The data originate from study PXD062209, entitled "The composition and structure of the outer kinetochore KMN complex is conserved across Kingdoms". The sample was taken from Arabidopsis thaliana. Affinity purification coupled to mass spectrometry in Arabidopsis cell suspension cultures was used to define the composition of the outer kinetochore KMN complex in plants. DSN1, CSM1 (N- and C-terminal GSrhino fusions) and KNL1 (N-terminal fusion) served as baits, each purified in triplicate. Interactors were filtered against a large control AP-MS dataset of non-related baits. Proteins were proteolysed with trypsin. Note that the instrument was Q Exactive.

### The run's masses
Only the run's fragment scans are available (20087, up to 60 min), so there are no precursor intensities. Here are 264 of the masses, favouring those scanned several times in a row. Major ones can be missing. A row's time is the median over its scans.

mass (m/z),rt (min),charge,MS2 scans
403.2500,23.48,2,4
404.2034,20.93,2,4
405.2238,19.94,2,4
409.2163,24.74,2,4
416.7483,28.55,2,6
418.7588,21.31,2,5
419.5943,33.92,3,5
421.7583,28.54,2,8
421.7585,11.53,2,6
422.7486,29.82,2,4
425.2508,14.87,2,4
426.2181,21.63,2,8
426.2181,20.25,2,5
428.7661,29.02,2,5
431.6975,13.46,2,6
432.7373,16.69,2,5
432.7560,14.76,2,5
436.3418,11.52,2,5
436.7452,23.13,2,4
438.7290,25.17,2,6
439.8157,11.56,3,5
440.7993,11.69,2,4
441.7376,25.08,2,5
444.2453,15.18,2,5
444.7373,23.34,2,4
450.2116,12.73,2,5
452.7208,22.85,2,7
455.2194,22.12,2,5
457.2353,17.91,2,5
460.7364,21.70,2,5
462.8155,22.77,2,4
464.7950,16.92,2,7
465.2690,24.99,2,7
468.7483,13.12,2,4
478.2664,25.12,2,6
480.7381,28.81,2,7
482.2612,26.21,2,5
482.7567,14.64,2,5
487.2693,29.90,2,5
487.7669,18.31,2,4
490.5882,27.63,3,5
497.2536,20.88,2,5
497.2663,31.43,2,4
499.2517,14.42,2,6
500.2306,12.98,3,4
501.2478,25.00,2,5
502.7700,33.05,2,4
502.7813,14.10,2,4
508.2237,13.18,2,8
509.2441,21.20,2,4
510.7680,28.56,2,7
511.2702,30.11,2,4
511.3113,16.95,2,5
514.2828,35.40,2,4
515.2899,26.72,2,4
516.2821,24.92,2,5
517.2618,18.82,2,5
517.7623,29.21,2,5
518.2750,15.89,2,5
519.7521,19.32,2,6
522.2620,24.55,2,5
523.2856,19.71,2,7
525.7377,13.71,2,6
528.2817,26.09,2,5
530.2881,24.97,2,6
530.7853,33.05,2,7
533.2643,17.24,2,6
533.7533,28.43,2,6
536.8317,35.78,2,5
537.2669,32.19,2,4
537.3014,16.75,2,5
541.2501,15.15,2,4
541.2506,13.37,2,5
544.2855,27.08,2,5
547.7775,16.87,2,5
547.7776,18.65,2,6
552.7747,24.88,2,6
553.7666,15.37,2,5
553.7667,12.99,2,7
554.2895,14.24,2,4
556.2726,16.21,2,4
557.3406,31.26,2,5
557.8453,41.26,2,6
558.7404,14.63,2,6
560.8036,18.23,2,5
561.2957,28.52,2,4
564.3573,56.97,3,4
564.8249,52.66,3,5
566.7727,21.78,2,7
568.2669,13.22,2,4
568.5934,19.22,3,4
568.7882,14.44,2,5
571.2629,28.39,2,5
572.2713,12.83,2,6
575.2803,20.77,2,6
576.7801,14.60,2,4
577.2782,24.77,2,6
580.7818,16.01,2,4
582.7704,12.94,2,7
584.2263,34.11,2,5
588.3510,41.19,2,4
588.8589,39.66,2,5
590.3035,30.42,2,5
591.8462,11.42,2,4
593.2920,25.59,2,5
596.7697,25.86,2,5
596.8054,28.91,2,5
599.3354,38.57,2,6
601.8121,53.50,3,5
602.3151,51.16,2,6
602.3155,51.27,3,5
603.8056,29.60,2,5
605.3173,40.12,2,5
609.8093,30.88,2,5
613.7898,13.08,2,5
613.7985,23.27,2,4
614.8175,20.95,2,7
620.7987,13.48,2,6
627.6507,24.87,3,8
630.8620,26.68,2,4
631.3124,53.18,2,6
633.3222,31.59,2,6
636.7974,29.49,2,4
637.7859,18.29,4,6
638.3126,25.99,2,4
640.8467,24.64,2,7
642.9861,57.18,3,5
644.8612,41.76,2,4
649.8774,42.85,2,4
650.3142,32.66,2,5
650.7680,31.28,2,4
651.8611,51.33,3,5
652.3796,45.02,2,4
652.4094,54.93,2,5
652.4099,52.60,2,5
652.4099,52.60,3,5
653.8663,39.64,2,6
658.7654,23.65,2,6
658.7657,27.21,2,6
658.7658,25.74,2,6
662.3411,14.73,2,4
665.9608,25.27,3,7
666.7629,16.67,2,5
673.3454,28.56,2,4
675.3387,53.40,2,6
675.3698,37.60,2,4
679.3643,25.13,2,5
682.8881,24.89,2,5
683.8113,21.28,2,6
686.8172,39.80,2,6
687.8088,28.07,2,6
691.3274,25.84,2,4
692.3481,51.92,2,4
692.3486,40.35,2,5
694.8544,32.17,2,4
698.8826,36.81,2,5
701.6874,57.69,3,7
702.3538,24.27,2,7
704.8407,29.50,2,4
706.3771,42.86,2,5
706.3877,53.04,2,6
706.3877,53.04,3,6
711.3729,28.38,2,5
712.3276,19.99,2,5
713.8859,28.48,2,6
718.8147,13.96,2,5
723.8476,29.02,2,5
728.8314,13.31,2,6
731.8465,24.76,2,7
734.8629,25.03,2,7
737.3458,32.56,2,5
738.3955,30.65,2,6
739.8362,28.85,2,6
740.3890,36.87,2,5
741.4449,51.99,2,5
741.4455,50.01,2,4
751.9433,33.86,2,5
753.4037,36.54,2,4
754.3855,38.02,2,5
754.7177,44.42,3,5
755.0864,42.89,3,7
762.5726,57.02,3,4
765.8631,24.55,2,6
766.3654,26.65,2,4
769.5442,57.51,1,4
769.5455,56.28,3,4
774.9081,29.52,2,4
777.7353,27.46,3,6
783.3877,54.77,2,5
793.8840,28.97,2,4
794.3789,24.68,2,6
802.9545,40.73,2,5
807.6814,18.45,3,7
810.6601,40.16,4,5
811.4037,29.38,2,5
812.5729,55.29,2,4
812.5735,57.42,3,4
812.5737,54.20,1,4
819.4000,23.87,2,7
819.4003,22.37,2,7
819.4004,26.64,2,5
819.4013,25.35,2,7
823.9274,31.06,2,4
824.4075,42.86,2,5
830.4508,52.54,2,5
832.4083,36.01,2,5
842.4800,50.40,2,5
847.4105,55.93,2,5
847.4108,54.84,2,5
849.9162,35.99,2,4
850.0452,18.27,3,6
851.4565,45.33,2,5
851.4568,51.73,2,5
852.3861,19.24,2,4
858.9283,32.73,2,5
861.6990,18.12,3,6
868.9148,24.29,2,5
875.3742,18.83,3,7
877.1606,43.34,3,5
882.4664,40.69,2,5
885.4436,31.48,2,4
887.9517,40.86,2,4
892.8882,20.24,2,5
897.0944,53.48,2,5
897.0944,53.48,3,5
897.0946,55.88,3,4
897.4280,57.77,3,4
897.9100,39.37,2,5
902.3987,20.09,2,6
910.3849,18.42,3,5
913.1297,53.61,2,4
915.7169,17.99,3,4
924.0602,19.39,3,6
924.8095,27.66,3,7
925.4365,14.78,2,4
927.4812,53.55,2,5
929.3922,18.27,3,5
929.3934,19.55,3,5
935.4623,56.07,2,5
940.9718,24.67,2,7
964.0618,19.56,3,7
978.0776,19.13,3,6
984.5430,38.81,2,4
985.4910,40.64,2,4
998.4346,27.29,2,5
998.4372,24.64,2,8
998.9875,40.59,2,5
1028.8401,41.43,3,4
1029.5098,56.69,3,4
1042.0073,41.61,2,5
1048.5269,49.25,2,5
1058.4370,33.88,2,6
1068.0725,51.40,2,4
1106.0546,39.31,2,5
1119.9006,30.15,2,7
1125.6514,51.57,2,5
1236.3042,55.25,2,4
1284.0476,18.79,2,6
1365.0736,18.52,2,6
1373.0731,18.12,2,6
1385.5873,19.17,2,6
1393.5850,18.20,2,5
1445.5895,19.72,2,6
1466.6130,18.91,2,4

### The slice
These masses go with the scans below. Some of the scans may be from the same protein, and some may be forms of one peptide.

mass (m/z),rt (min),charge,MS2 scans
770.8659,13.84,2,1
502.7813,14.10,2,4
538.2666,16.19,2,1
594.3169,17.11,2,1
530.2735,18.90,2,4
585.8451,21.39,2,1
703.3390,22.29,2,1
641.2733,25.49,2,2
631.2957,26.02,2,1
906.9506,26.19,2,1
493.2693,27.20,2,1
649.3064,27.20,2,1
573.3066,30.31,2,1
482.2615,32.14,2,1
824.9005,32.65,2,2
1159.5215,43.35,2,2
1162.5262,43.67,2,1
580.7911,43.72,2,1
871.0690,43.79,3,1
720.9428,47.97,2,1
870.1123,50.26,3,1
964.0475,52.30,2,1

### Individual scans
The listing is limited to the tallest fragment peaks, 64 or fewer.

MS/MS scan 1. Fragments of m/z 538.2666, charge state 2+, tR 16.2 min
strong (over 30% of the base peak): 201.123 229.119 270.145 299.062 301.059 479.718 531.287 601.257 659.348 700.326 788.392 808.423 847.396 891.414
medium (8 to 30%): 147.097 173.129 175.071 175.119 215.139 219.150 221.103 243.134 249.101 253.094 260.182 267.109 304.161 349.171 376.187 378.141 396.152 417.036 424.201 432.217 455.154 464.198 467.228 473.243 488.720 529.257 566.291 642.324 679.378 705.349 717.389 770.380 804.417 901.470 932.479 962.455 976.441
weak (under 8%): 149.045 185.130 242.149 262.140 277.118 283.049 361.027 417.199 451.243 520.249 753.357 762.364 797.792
Matched peaks:
y1	175.119
y2	304.161
y3	467.228
y4	566.291
y5	679.378
y6	808.423
y7^2+	473.243
b2	267.109
b3	396.152
b2-H2O	249.101
b3-H2O	378.141
b6-H2O	753.357
precursor-NH3^2+	529.257
Plausible peptides:
1. EHEIVYER with an M+1 precursor - 99%
Source protein: Nuclear speckle splicing regulatory protein 1 N-terminal domain-containing protein (AXX17_At2g23230, A0A178VZR7)

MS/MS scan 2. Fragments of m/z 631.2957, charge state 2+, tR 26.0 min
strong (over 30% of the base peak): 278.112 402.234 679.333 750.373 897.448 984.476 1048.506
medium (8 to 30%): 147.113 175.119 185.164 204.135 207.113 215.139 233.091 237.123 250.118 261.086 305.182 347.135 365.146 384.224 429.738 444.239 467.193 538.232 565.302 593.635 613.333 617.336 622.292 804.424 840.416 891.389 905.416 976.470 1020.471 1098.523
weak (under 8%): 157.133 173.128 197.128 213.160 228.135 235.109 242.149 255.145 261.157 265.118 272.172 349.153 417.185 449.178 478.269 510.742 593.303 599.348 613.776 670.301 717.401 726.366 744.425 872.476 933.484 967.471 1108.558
Matched peaks:
y1	147.113
y2	204.135
y3	305.182
y4	402.234
y5	565.302
y6	679.333
y7	750.373
y8	897.448
y9	984.476
y10	1098.523
b2	278.112
b3	365.146
y4-H2O	384.224
b2-NH3	261.086
b3-H2O	347.135
a2	250.118
precursor-H2O^2+	622.292
internal SF-CO	207.113
internal SF	235.109
internal NSF	349.153
Plausible peptides:
1. YNSFANYPTGK - 99%
Source protein: Microtubule-associated protein TORTIFOLIA1 (TOR1, Q9T041)

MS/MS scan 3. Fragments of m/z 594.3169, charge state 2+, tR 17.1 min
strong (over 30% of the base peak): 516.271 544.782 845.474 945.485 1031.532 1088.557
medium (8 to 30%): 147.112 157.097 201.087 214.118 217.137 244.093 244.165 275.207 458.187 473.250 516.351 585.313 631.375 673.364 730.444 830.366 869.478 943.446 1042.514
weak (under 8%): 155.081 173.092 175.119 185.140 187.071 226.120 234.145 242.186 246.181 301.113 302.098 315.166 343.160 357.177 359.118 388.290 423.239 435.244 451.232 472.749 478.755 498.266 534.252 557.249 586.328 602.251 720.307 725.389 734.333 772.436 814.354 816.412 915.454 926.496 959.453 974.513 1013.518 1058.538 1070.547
Matched peaks:
y1	147.112
y2	275.207
y3	388.290
y4	516.351
y5	631.375
y6	730.444
y7	845.474
y7^2+	423.239
y8	974.513
y9	1031.532
y9^2+	516.271
y10	1088.557
y10^2+	544.782
b2	157.097
b3	214.118
b4	343.160
b5	458.187
b6	557.249
y8-H2O^2+	478.755
y9-H2O	1013.518
y10-H2O	1070.547
a4	315.166
precursor-H2O^2+	585.313
internal GE	187.071
internal LK	242.186
internal DQ	244.093
internal GED	302.098
internal DQL	357.177
internal GGED	359.118
Plausible peptides:
1. VGGEDVDQLKK - 99%
Source protein: Glycine-rich RNA-binding protein RZ1B (RZ1B, O22703)

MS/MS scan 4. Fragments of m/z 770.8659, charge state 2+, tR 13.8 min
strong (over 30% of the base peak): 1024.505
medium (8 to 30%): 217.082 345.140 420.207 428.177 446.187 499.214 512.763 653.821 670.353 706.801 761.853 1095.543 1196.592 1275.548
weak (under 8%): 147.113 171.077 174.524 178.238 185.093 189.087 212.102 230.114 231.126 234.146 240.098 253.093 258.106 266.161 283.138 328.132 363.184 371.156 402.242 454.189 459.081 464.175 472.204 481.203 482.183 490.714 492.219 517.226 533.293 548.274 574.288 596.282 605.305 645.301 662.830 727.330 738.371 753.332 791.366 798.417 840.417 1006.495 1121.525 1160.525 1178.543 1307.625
Matched peaks:
y1	147.113
y2	234.146
y3	363.184
y4	420.207
y5	533.293
y6	670.353
y7	798.417
y9	1024.505
y9^2+	512.763
y10	1095.543
y10^2+	548.274
y11	1196.592
y12^2+	662.830
b2	217.082
b3	345.140
b4	446.187
b5	517.226
b10	1121.525
b11	1178.543
y9-H2O	1006.495
y12-NH3	1307.625
y12-H2O^2+	653.821
b4-H2O	428.177
b5-H2O	499.214
b11-H2O	1160.525
a2	189.087
precursor-H2O^2+	761.853
internal QT-H2O	212.102
internal QT	230.114
internal EQ-H2O	240.098
internal EQ	258.106
internal PEQH	492.219
internal PEQHI	605.305
Plausible peptides:
1. SEQTAPEQHIGESK - 99%
Source protein: Flocculation protein (DUF1296) (At3g07660, Q0WUY5)

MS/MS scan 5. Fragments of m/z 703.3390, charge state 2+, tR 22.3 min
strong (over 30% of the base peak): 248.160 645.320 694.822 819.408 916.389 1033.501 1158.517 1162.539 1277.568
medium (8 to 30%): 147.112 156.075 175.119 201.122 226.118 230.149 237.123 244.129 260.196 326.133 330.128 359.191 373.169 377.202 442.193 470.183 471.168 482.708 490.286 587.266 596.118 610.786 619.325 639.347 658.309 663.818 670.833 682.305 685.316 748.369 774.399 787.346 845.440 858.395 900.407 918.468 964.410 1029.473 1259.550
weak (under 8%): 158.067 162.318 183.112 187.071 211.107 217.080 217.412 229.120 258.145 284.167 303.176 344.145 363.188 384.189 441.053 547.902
Matched peaks:
y1	147.112
y2	248.160
y3	377.202
y4	490.286
y5	619.325
y6	748.369
y7	819.408
y8	918.468
y9	1033.501
y10	1162.539
y11	1277.568
b2	244.129
b3	373.169
b5	587.266
b6	658.309
b7	787.346
b8	916.389
b9	1029.473
b10	1158.517
b11	1259.550
y2-H2O	230.149
y3-H2O	359.191
b2-H2O	226.118
b4-H2O	470.183
b4-NH3	471.168
precursor-NH3^2+	694.822
internal EDV-H2O	326.133
internal AEE	330.128
internal EDV	344.145
Plausible peptides:
1. KDEDVAEEIETK - 99%
Source protein: a variant or close relative of Metacaspase-4 (AMC4, O64517)

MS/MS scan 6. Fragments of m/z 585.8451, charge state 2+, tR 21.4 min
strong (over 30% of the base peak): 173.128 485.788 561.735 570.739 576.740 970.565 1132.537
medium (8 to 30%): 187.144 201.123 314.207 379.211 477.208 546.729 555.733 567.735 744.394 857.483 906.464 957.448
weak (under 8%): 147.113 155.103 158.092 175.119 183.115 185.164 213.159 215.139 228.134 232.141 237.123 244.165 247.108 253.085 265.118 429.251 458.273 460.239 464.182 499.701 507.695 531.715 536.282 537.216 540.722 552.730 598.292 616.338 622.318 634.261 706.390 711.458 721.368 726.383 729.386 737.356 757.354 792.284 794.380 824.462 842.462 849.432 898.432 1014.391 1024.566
Matched peaks:
y1	147.113
y4	460.239
y5	616.338
y6	744.394
y7	857.483
y7^2+	429.251
y8	970.565
y8^2+	485.788
b2	201.123
b3	314.207
b6	711.458
b9	1024.566
y6-H2O	726.383
b2-H2O	183.115
a2	173.128
Plausible peptides:
1. TVLLQRPTDK - 99%
Source protein: Arginine-aspartate-rich RNA binding protein-like (LUC7RL, P94088)

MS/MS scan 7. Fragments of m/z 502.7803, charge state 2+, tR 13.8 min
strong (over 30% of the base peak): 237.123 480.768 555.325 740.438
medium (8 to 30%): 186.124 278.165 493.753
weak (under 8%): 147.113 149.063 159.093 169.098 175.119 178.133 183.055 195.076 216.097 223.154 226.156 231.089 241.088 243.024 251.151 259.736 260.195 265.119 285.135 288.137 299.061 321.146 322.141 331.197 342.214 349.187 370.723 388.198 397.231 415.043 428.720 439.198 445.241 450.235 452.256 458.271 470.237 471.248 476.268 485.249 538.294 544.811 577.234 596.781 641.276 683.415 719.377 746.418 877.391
Matched peaks:
y1	175.119
y4	458.271
y5	555.325
y5^2+	278.165
y6	683.415
y6^2+	342.214
y7	740.438
y7^2+	370.723
y8^2+	452.256
b2	265.119
b3	322.141
b4	450.235
y5-NH3	538.294
a2	237.123
internal GK	186.124
internal KP	226.156
internal YGK	349.187
Plausible peptides:
1. TYGKPPVSR - 95%
Source protein: Acyl-CoA-binding domain-containing protein 4 (ACBP4, Q9MA55)

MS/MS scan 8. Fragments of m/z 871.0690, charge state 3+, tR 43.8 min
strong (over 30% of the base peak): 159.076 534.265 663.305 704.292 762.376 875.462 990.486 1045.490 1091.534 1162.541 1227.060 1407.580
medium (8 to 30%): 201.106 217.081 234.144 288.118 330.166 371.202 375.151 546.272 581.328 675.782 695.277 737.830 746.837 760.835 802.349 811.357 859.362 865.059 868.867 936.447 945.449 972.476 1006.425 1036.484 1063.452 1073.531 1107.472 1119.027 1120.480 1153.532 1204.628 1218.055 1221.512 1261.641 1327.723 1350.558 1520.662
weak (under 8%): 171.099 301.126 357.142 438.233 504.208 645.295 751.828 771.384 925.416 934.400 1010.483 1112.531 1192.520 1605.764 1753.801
Matched peaks:
y2	234.144
y3	371.202
y4	534.265
y5	663.305
y6	762.376
y7	875.462
y7^2+	438.233
y8	990.486
y9	1091.534
y9^2+	546.272
y10	1204.628
y11	1261.641
y14	1605.764
y16^2+	945.449
y18^2+	1045.490
y19^2+	1119.027
y20^2+	1162.541
y21^2+	1227.060
b2	159.076
b3	288.118
b4	375.151
b8	859.362
b9	1006.425
b10	1107.472
b11	1221.512
b12	1350.558
b12^2+	675.782
b13	1407.580
b13^2+	704.292
b14	1520.662
b14^2+	760.835
b15^2+	811.357
b16^2+	868.867
b17^2+	925.416
y5-H2O	645.295
y8-H2O	972.476
y9-H2O	1073.531
y16-H2O^2+	936.447
y18-H2O^2+	1036.484
y20-H2O^2+	1153.532
y21-H2O^2+	1218.055
b4-H2O	357.142
b5-H2O	504.208
b14-H2O^2+	751.828
b15-H2O^2+	802.349
precursor-H2O^3+	865.059
internal ES	217.081
internal YH	301.126
internal LTD	330.166
Plausible peptides:
1. SAESFAEHFTNEGLTDLVEYHSK - 99%
Source protein: Gb|AAD26879.1 (Q9FG63)

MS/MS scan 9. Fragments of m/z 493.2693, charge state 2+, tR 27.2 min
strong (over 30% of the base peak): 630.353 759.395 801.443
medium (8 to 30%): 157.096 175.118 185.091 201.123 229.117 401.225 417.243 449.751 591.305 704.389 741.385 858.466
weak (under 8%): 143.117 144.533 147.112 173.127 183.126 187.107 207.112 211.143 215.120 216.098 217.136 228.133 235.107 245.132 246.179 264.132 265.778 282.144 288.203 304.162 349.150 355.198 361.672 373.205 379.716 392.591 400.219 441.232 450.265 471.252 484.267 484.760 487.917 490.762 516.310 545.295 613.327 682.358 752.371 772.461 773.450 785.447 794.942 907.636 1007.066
Matched peaks:
y1	175.118
y2	304.162
y3	417.243
y5	591.305
y6	704.389
y7	801.443
y7^2+	401.225
y8^2+	449.751
b2	185.091
b3	282.144
y3-NH3	400.219
b3-H2O	264.132
a2	157.096
internal LS-CO	173.127
internal LS	201.123
internal PL	211.143
Plausible peptides:
1. SPPLSSLER - 99%
Source protein: bZIP transcription factor 30 (BZIP30, Q9SIG8)

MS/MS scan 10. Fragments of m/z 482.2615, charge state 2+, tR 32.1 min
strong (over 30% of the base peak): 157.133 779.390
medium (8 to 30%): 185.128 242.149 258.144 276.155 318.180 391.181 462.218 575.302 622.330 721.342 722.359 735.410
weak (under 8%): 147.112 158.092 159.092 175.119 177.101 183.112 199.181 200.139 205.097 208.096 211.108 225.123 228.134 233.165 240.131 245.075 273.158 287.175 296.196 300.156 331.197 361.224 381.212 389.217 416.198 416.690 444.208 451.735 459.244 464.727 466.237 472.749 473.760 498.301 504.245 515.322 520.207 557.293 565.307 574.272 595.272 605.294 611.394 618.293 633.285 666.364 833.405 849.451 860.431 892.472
Matched peaks:
y1	147.112
y2	276.155
y3	391.181
y4	462.218
y5	575.302
y7	779.390
y8	892.472
b2	185.128
b3	242.149
b4	389.217
y2-H2O	258.144
y4-H2O	444.208
y5-H2O	557.293
a2	157.133
a4	361.224
internal GF-CO	177.101
internal GF	205.097
internal DE	245.075
internal IAD	300.156
internal LGF	318.180
Plausible peptides:
1. ALGFIADEK - 99%
Source protein: Uncharacterized protein (AXX17_At3g56830, A0A178VJL9)

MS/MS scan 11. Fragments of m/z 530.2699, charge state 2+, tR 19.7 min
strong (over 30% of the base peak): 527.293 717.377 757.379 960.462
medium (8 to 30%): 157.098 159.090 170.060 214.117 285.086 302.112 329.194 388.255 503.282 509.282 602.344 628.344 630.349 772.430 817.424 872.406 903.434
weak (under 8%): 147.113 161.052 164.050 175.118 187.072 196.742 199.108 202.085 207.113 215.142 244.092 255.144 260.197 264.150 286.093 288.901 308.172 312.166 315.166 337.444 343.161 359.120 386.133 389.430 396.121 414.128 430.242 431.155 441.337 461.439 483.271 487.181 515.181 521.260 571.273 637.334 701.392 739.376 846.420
Relative to scan 3, the neutral mass is about 128.09 Da lighter. Recurring here: scan 3's b2, b3, b4 and y1. Moved by the same mass: that scan's y3 to 260.197 (y2 here), y4 to 388.255 (y3 here), y5 to 503.282 (y4 here), y6 to 602.344 (y5 here), y7 to 717.377 (y6 here).
Matched peaks:
y1	147.113
y2	260.197
y3	388.255
y4	503.282
y5	602.344
y6	717.377
y7	846.420
y8	903.434
y9	960.462
b2	157.098
b3	214.117
b4	343.161
a4	315.166
precursor-H2O^2+	521.260
internal GGE	244.092
internal GGED	359.120
Plausible peptides:
1. VGGEDVDQLK - 99%
Source protein: Glycine-rich RNA-binding protein RZ1B (RZ1B, O22703)
Likely interfering peptide: WDETPTPGR (2+, m/z 529.75): y1 175.118, b2 302.112, y3 329.194, y4 430.242, b3 431.155, y5 527.293, y6 628.344, y7 757.379, y8 872.406

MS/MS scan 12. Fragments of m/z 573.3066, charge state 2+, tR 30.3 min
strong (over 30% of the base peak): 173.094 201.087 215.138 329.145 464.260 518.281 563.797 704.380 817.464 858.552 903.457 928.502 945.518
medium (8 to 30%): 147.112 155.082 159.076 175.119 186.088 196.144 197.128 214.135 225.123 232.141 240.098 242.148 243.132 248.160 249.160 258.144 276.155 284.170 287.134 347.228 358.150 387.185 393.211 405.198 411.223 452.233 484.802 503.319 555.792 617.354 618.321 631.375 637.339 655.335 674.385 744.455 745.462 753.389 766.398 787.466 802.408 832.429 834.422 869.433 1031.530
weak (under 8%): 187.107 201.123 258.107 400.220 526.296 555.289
Matched peaks:
y1	147.112
y2	276.155
y3	405.198
y4	518.281
y5	617.354
y6	704.380
y7	817.464
y8	945.518
b2	201.087
b3	329.145
y2-H2O	258.144
y3-H2O	387.185
y8-NH3	928.502
y8-H2O^2+	464.260
a2	173.094
internal SV	187.107
internal LS	201.123
internal LE-CO	215.138
internal LE-H2O	225.123
internal EQ-H2O	240.098
internal QL	242.148
internal LE	243.132
internal EQ	258.107
Plausible peptides:
1. AEQLSVLEEK - 99%
Source protein: Arginine-aspartate-rich RNA binding protein-like (LUC7RL, P94088)
Likely interfering peptide: TGQLIQGVVTK (2+, m/z 572.34): b2 159.076, y2 248.160, b3 287.134, y3 347.228, b4 400.220, y5 503.319, y6 631.375, y7 744.455

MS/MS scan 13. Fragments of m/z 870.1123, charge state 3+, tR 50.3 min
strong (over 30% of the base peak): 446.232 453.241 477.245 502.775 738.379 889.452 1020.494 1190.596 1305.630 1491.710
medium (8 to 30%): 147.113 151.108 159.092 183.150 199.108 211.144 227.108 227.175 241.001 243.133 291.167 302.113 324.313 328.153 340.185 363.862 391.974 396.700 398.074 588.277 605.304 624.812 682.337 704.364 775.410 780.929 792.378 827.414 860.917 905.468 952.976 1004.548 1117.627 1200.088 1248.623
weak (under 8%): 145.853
Matched peaks:
y1	147.113
y3	291.167
y4	477.245
y5	605.304
y6	704.364
y7	775.410
y8	889.452
y9	1020.494
y11	1190.596
y12	1305.630
y13	1491.710
b2	211.144
b3	340.185
b8	905.468
b8^2+	453.241
b9	1004.548
b9^2+	502.775
b10	1117.627
b13^2+	738.379
b17^2+	952.976
y5-NH3	588.277
a2	183.150
internal WD	302.113
internal PET	328.153
immonium W	159.092
Plausible peptides:
1. LPETEVVHVIWDGIMNAVQWSGK - 99%
Source protein: a variant or close relative of Gb|AAD26879.1 (Q9FG63)

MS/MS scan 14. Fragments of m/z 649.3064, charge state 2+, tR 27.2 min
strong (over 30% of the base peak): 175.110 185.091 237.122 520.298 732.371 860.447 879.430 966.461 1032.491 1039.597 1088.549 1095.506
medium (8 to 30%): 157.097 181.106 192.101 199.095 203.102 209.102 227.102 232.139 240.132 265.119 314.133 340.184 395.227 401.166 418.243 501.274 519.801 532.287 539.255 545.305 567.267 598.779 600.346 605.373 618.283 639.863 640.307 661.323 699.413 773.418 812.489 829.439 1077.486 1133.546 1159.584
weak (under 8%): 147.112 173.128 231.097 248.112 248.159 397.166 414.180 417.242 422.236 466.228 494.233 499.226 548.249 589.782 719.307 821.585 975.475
Matched peaks:
y1	147.112
y2	248.159
y3	395.227
y4	532.287
y5	661.323
y6	732.371
y7	879.430
y8	966.461
y9	1095.506
y9^2+	548.249
y10^2+	598.779
b2	203.102
y9-H2O	1077.486
y9-H2O^2+	539.255
y10-H2O^2+	589.782
b2-H2O	185.091
b3-H2O	314.133
b4-H2O	401.166
a2	175.110
Plausible peptides:
1. TTESFAEHFTK - 99%
Source protein: a variant or close relative of Gb|AAD26879.1 (Q9FG63)
Likely interfering peptide: YTGDSDLQLER (2+, m/z 648.81): b2 265.119, y3 417.242, y4 545.305, y7 860.447, y8 975.475, y9 1032.491

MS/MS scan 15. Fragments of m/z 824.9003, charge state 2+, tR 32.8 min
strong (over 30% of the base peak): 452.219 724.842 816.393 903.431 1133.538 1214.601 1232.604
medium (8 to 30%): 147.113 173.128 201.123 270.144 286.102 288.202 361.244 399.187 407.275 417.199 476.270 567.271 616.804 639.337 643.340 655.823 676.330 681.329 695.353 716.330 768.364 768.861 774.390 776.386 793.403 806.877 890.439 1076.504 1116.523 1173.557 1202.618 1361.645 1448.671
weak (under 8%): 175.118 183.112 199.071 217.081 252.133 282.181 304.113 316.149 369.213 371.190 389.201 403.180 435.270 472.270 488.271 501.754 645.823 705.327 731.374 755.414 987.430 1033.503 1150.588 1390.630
Matched peaks:
y1	147.113
y3	361.244
y4	476.270
y5	639.337
y6	776.386
y7	890.439
y8	1076.504
y9	1133.538
y9^2+	567.271
y10	1232.604
y10^2+	616.804
y11	1361.645
y11^2+	681.329
y12	1448.671
y12^2+	724.842
y13^2+	768.364
b2	201.123
b4	417.199
y9-NH3	1116.523
y10-H2O	1214.601
y12-NH3^2+	716.330
b2-H2O	183.112
b3-H2O	270.144
b4-H2O	399.187
a2	173.128
a4	389.201
precursor-NH3^2+	816.393
internal SE-H2O	199.071
internal SE	217.081
internal SSE-H2O	286.102
internal SSE	304.113
internal SEV	316.149
internal SSEV	403.180
y13^2+ 13C	768.861
Plausible peptides:
1. LSSEVGWNHYDTIK - 99%
Source protein: Large ribosomal subunit protein uL13y (RPL13AB, Q9LRX8) (or a close relative)

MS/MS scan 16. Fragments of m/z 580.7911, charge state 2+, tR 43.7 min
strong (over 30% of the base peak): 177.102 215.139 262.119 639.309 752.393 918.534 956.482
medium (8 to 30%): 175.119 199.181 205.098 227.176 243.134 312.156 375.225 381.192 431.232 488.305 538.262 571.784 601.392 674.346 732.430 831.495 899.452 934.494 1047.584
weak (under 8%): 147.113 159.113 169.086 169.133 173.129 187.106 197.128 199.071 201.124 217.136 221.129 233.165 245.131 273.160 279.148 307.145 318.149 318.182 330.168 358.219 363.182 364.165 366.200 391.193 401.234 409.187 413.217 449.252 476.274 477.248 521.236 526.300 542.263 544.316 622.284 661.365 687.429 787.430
Matched peaks:
y1	175.119
y3	391.193
y4	538.262
y5	639.309
y6	752.393
y8	956.482
b2	205.098
b3	262.119
b4	409.187
y4-NH3	521.236
y5-NH3	622.284
a2	177.102
a4	381.192
precursor-H2O^2+	571.784
internal IT-H2O	197.128
internal IT	215.139
internal GFI	318.182
Plausible peptides:
1. GFGFITFTDR - 99%
Source protein: Glycine-rich RNA-binding protein RZ1B (RZ1B, O22703)

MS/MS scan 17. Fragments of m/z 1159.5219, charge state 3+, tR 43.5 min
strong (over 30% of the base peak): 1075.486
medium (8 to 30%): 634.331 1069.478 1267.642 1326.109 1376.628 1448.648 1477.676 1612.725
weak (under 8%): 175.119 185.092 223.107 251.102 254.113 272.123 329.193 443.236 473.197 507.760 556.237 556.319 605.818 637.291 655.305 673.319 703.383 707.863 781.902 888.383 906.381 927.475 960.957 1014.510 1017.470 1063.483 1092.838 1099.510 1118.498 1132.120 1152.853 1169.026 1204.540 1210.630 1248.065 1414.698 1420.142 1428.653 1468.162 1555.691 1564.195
Matched peaks: none
Plausible peptides: not identified

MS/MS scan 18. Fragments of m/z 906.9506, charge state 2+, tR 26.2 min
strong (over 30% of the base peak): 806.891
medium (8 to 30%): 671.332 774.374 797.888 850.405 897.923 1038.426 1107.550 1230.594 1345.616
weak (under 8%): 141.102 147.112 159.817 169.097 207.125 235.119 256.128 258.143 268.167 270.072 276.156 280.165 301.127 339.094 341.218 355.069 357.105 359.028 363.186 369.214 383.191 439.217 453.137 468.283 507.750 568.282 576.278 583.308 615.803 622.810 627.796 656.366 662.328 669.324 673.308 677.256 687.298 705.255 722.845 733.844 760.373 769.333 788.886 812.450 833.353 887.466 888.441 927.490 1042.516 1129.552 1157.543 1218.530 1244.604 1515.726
Matched peaks: none
Plausible peptides: unidentified

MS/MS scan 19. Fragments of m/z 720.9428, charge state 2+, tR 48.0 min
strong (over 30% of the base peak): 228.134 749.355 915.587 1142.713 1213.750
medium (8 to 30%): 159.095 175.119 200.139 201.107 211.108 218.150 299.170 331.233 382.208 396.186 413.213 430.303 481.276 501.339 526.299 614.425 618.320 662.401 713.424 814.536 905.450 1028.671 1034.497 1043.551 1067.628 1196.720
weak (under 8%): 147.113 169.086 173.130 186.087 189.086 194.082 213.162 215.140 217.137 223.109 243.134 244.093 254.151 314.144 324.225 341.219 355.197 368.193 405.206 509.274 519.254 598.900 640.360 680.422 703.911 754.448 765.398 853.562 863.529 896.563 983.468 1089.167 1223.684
Matched peaks:
y1	147.113
y2	218.150
y3	331.233
y4	430.303
y5	501.339
y6	614.425
y8	814.536
y9	915.587
y10	1028.671
y11	1142.713
y12	1213.750
b2	228.134
b3	299.170
b4	413.213
b5	526.299
y12-NH3	1196.720
y13-H2O^2+	662.401
b2-NH3	211.108
b4-NH3	396.186
b5-NH3	509.274
a2	200.139
internal AN	186.087
internal TS	189.086
internal VL	213.162
internal IT	215.140
internal QAN	314.144
Plausible peptides:
1. VQANITSILAVLAK - 99%
Source protein: AAA+ ATPase domain-containing protein (At4g02480, A0A178UYB6)

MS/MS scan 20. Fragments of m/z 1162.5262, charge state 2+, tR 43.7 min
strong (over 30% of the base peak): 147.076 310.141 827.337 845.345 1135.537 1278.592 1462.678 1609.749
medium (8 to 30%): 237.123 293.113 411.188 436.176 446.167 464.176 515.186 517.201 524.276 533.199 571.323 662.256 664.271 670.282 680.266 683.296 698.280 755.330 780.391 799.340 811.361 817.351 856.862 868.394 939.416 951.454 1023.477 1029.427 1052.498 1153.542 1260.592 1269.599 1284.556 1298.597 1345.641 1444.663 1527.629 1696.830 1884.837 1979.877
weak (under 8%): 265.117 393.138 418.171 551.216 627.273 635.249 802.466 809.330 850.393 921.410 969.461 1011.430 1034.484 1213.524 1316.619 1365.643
Matched peaks: none
Plausible peptides: no peptide assigned

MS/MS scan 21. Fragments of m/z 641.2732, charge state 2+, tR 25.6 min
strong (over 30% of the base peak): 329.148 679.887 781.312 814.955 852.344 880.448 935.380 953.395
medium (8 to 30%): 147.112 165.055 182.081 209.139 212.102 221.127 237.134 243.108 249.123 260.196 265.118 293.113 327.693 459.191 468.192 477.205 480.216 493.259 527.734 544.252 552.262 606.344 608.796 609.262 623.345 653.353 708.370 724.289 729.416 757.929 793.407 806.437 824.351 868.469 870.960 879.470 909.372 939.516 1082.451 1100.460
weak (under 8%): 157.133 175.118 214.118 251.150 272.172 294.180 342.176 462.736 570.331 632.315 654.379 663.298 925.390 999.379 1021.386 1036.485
Matched peaks:
y1	182.081
y2	329.148
b2	237.134
b4	480.216
b5	609.262
b6	724.289
b7	781.312
b8	852.344
b9	953.395
b9^2+	477.205
b10	1100.460
b9-H2O	935.380
b9-H2O^2+	468.192
b10-H2O	1082.451
a2	209.139
a8	824.351
Plausible peptides:
1. HVNEEDGATFY - 99%
Source protein: Uncharacterized protein (AXX17_At3g56830, A0A178VJL9)

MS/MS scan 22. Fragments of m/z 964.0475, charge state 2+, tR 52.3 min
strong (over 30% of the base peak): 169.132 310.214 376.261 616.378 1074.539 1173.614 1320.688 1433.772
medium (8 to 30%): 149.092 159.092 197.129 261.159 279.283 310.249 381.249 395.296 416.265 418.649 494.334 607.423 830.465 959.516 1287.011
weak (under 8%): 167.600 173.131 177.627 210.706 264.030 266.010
Matched peaks:
y4	416.265
y6	616.378
y8	830.465
y9	959.516
y10	1074.539
y11	1173.614
y12	1320.688
y13	1433.772
b4	381.249
b5	494.334
b6	607.423
internal PV-CO	169.132
internal PV	197.129
internal IF	261.159
internal PVI	310.214
Plausible peptides:
1. LAPVIIFVDEVDSLLGAR - 99%
Source protein: a variant or close relative of AAA+ ATPase domain-containing protein (At4g02480, A0A178UYB6)

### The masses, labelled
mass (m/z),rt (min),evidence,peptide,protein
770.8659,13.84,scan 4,SEQTAPEQHIGESK,Flocculation protein (DUF1296) (Q0WUY5)
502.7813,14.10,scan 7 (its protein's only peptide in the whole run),TYGKPPVSR,ACBP4 (rests on one peptide)
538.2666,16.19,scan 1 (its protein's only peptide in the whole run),EHEIVYER with an M+1 precursor,Nuclear speckle splicing regulatory protein 1 N-terminal domain-containing protein (A0A178VZR7) (rests on one peptide)
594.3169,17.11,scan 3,VGGEDVDQLKK,RZ1B
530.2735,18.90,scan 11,VGGEDVDQLK,RZ1B
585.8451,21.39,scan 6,TVLLQRPTDK,LUC7RL
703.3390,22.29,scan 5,KDEDVAEEIETK,a variant or close relative of AMC4
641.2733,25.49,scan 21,HVNEEDGATFY,Uncharacterized protein (A0A178VJL9)
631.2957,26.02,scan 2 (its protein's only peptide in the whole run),YNSFANYPTGK,TOR1 (rests on one peptide)
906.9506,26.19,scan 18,unassigned,-
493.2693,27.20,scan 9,SPPLSSLER,BZIP30
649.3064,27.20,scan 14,TTESFAEHFTK,a variant or close relative of Gb|AAD26879.1 (Q9FG63)
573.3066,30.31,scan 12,AEQLSVLEEK,LUC7RL
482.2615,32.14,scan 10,ALGFIADEK,Uncharacterized protein (A0A178VJL9)
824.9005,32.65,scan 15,LSSEVGWNHYDTIK,RPL13AB (or a close relative)
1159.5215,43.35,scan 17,unassigned,-
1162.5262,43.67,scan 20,unassigned,-
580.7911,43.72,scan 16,GFGFITFTDR,RZ1B
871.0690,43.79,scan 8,SAESFAEHFTNEGLTDLVEYHSK,Gb|AAD26879.1 (Q9FG63)
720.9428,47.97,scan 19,VQANITSILAVLAK,AAA+ ATPase domain-containing protein (A0A178UYB6)
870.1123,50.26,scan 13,LPETEVVHVIWDGIMNAVQWSGK,a variant or close relative of Gb|AAD26879.1 (Q9FG63)
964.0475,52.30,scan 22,LAPVIIFVDEVDSLLGAR,a variant or close relative of AAA+ ATPase domain-containing protein (A0A178UYB6)

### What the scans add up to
- Scans 3, 11 and 16: 3 peptides of Glycine-rich RNA-binding protein RZ1B (RZ1B, O22703). These scans cover residues 54-63 and 92-102 of its 292 residues.
- Scans 6 and 12: 2 peptides of Arginine-aspartate-rich RNA binding protein-like (LUC7RL, P94088). These scans cover residues 128-137 and 172-181 of its 334 residues.
- Scans 8, 13 and 14: 3 peptides of Gb|AAD26879.1 (Q9FG63) or of its close relatives.
- Scans 10 and 21: 2 peptides of Uncharacterized protein (AXX17_At3g56830, A0A178VJL9). These scans cover residues 176-186 and 300-308 of its 347 residues.
- Scans 19 and 22: 2 peptides of AAA+ ATPase domain-containing protein (At4g02480, A0A178UYB6) or of its close relatives.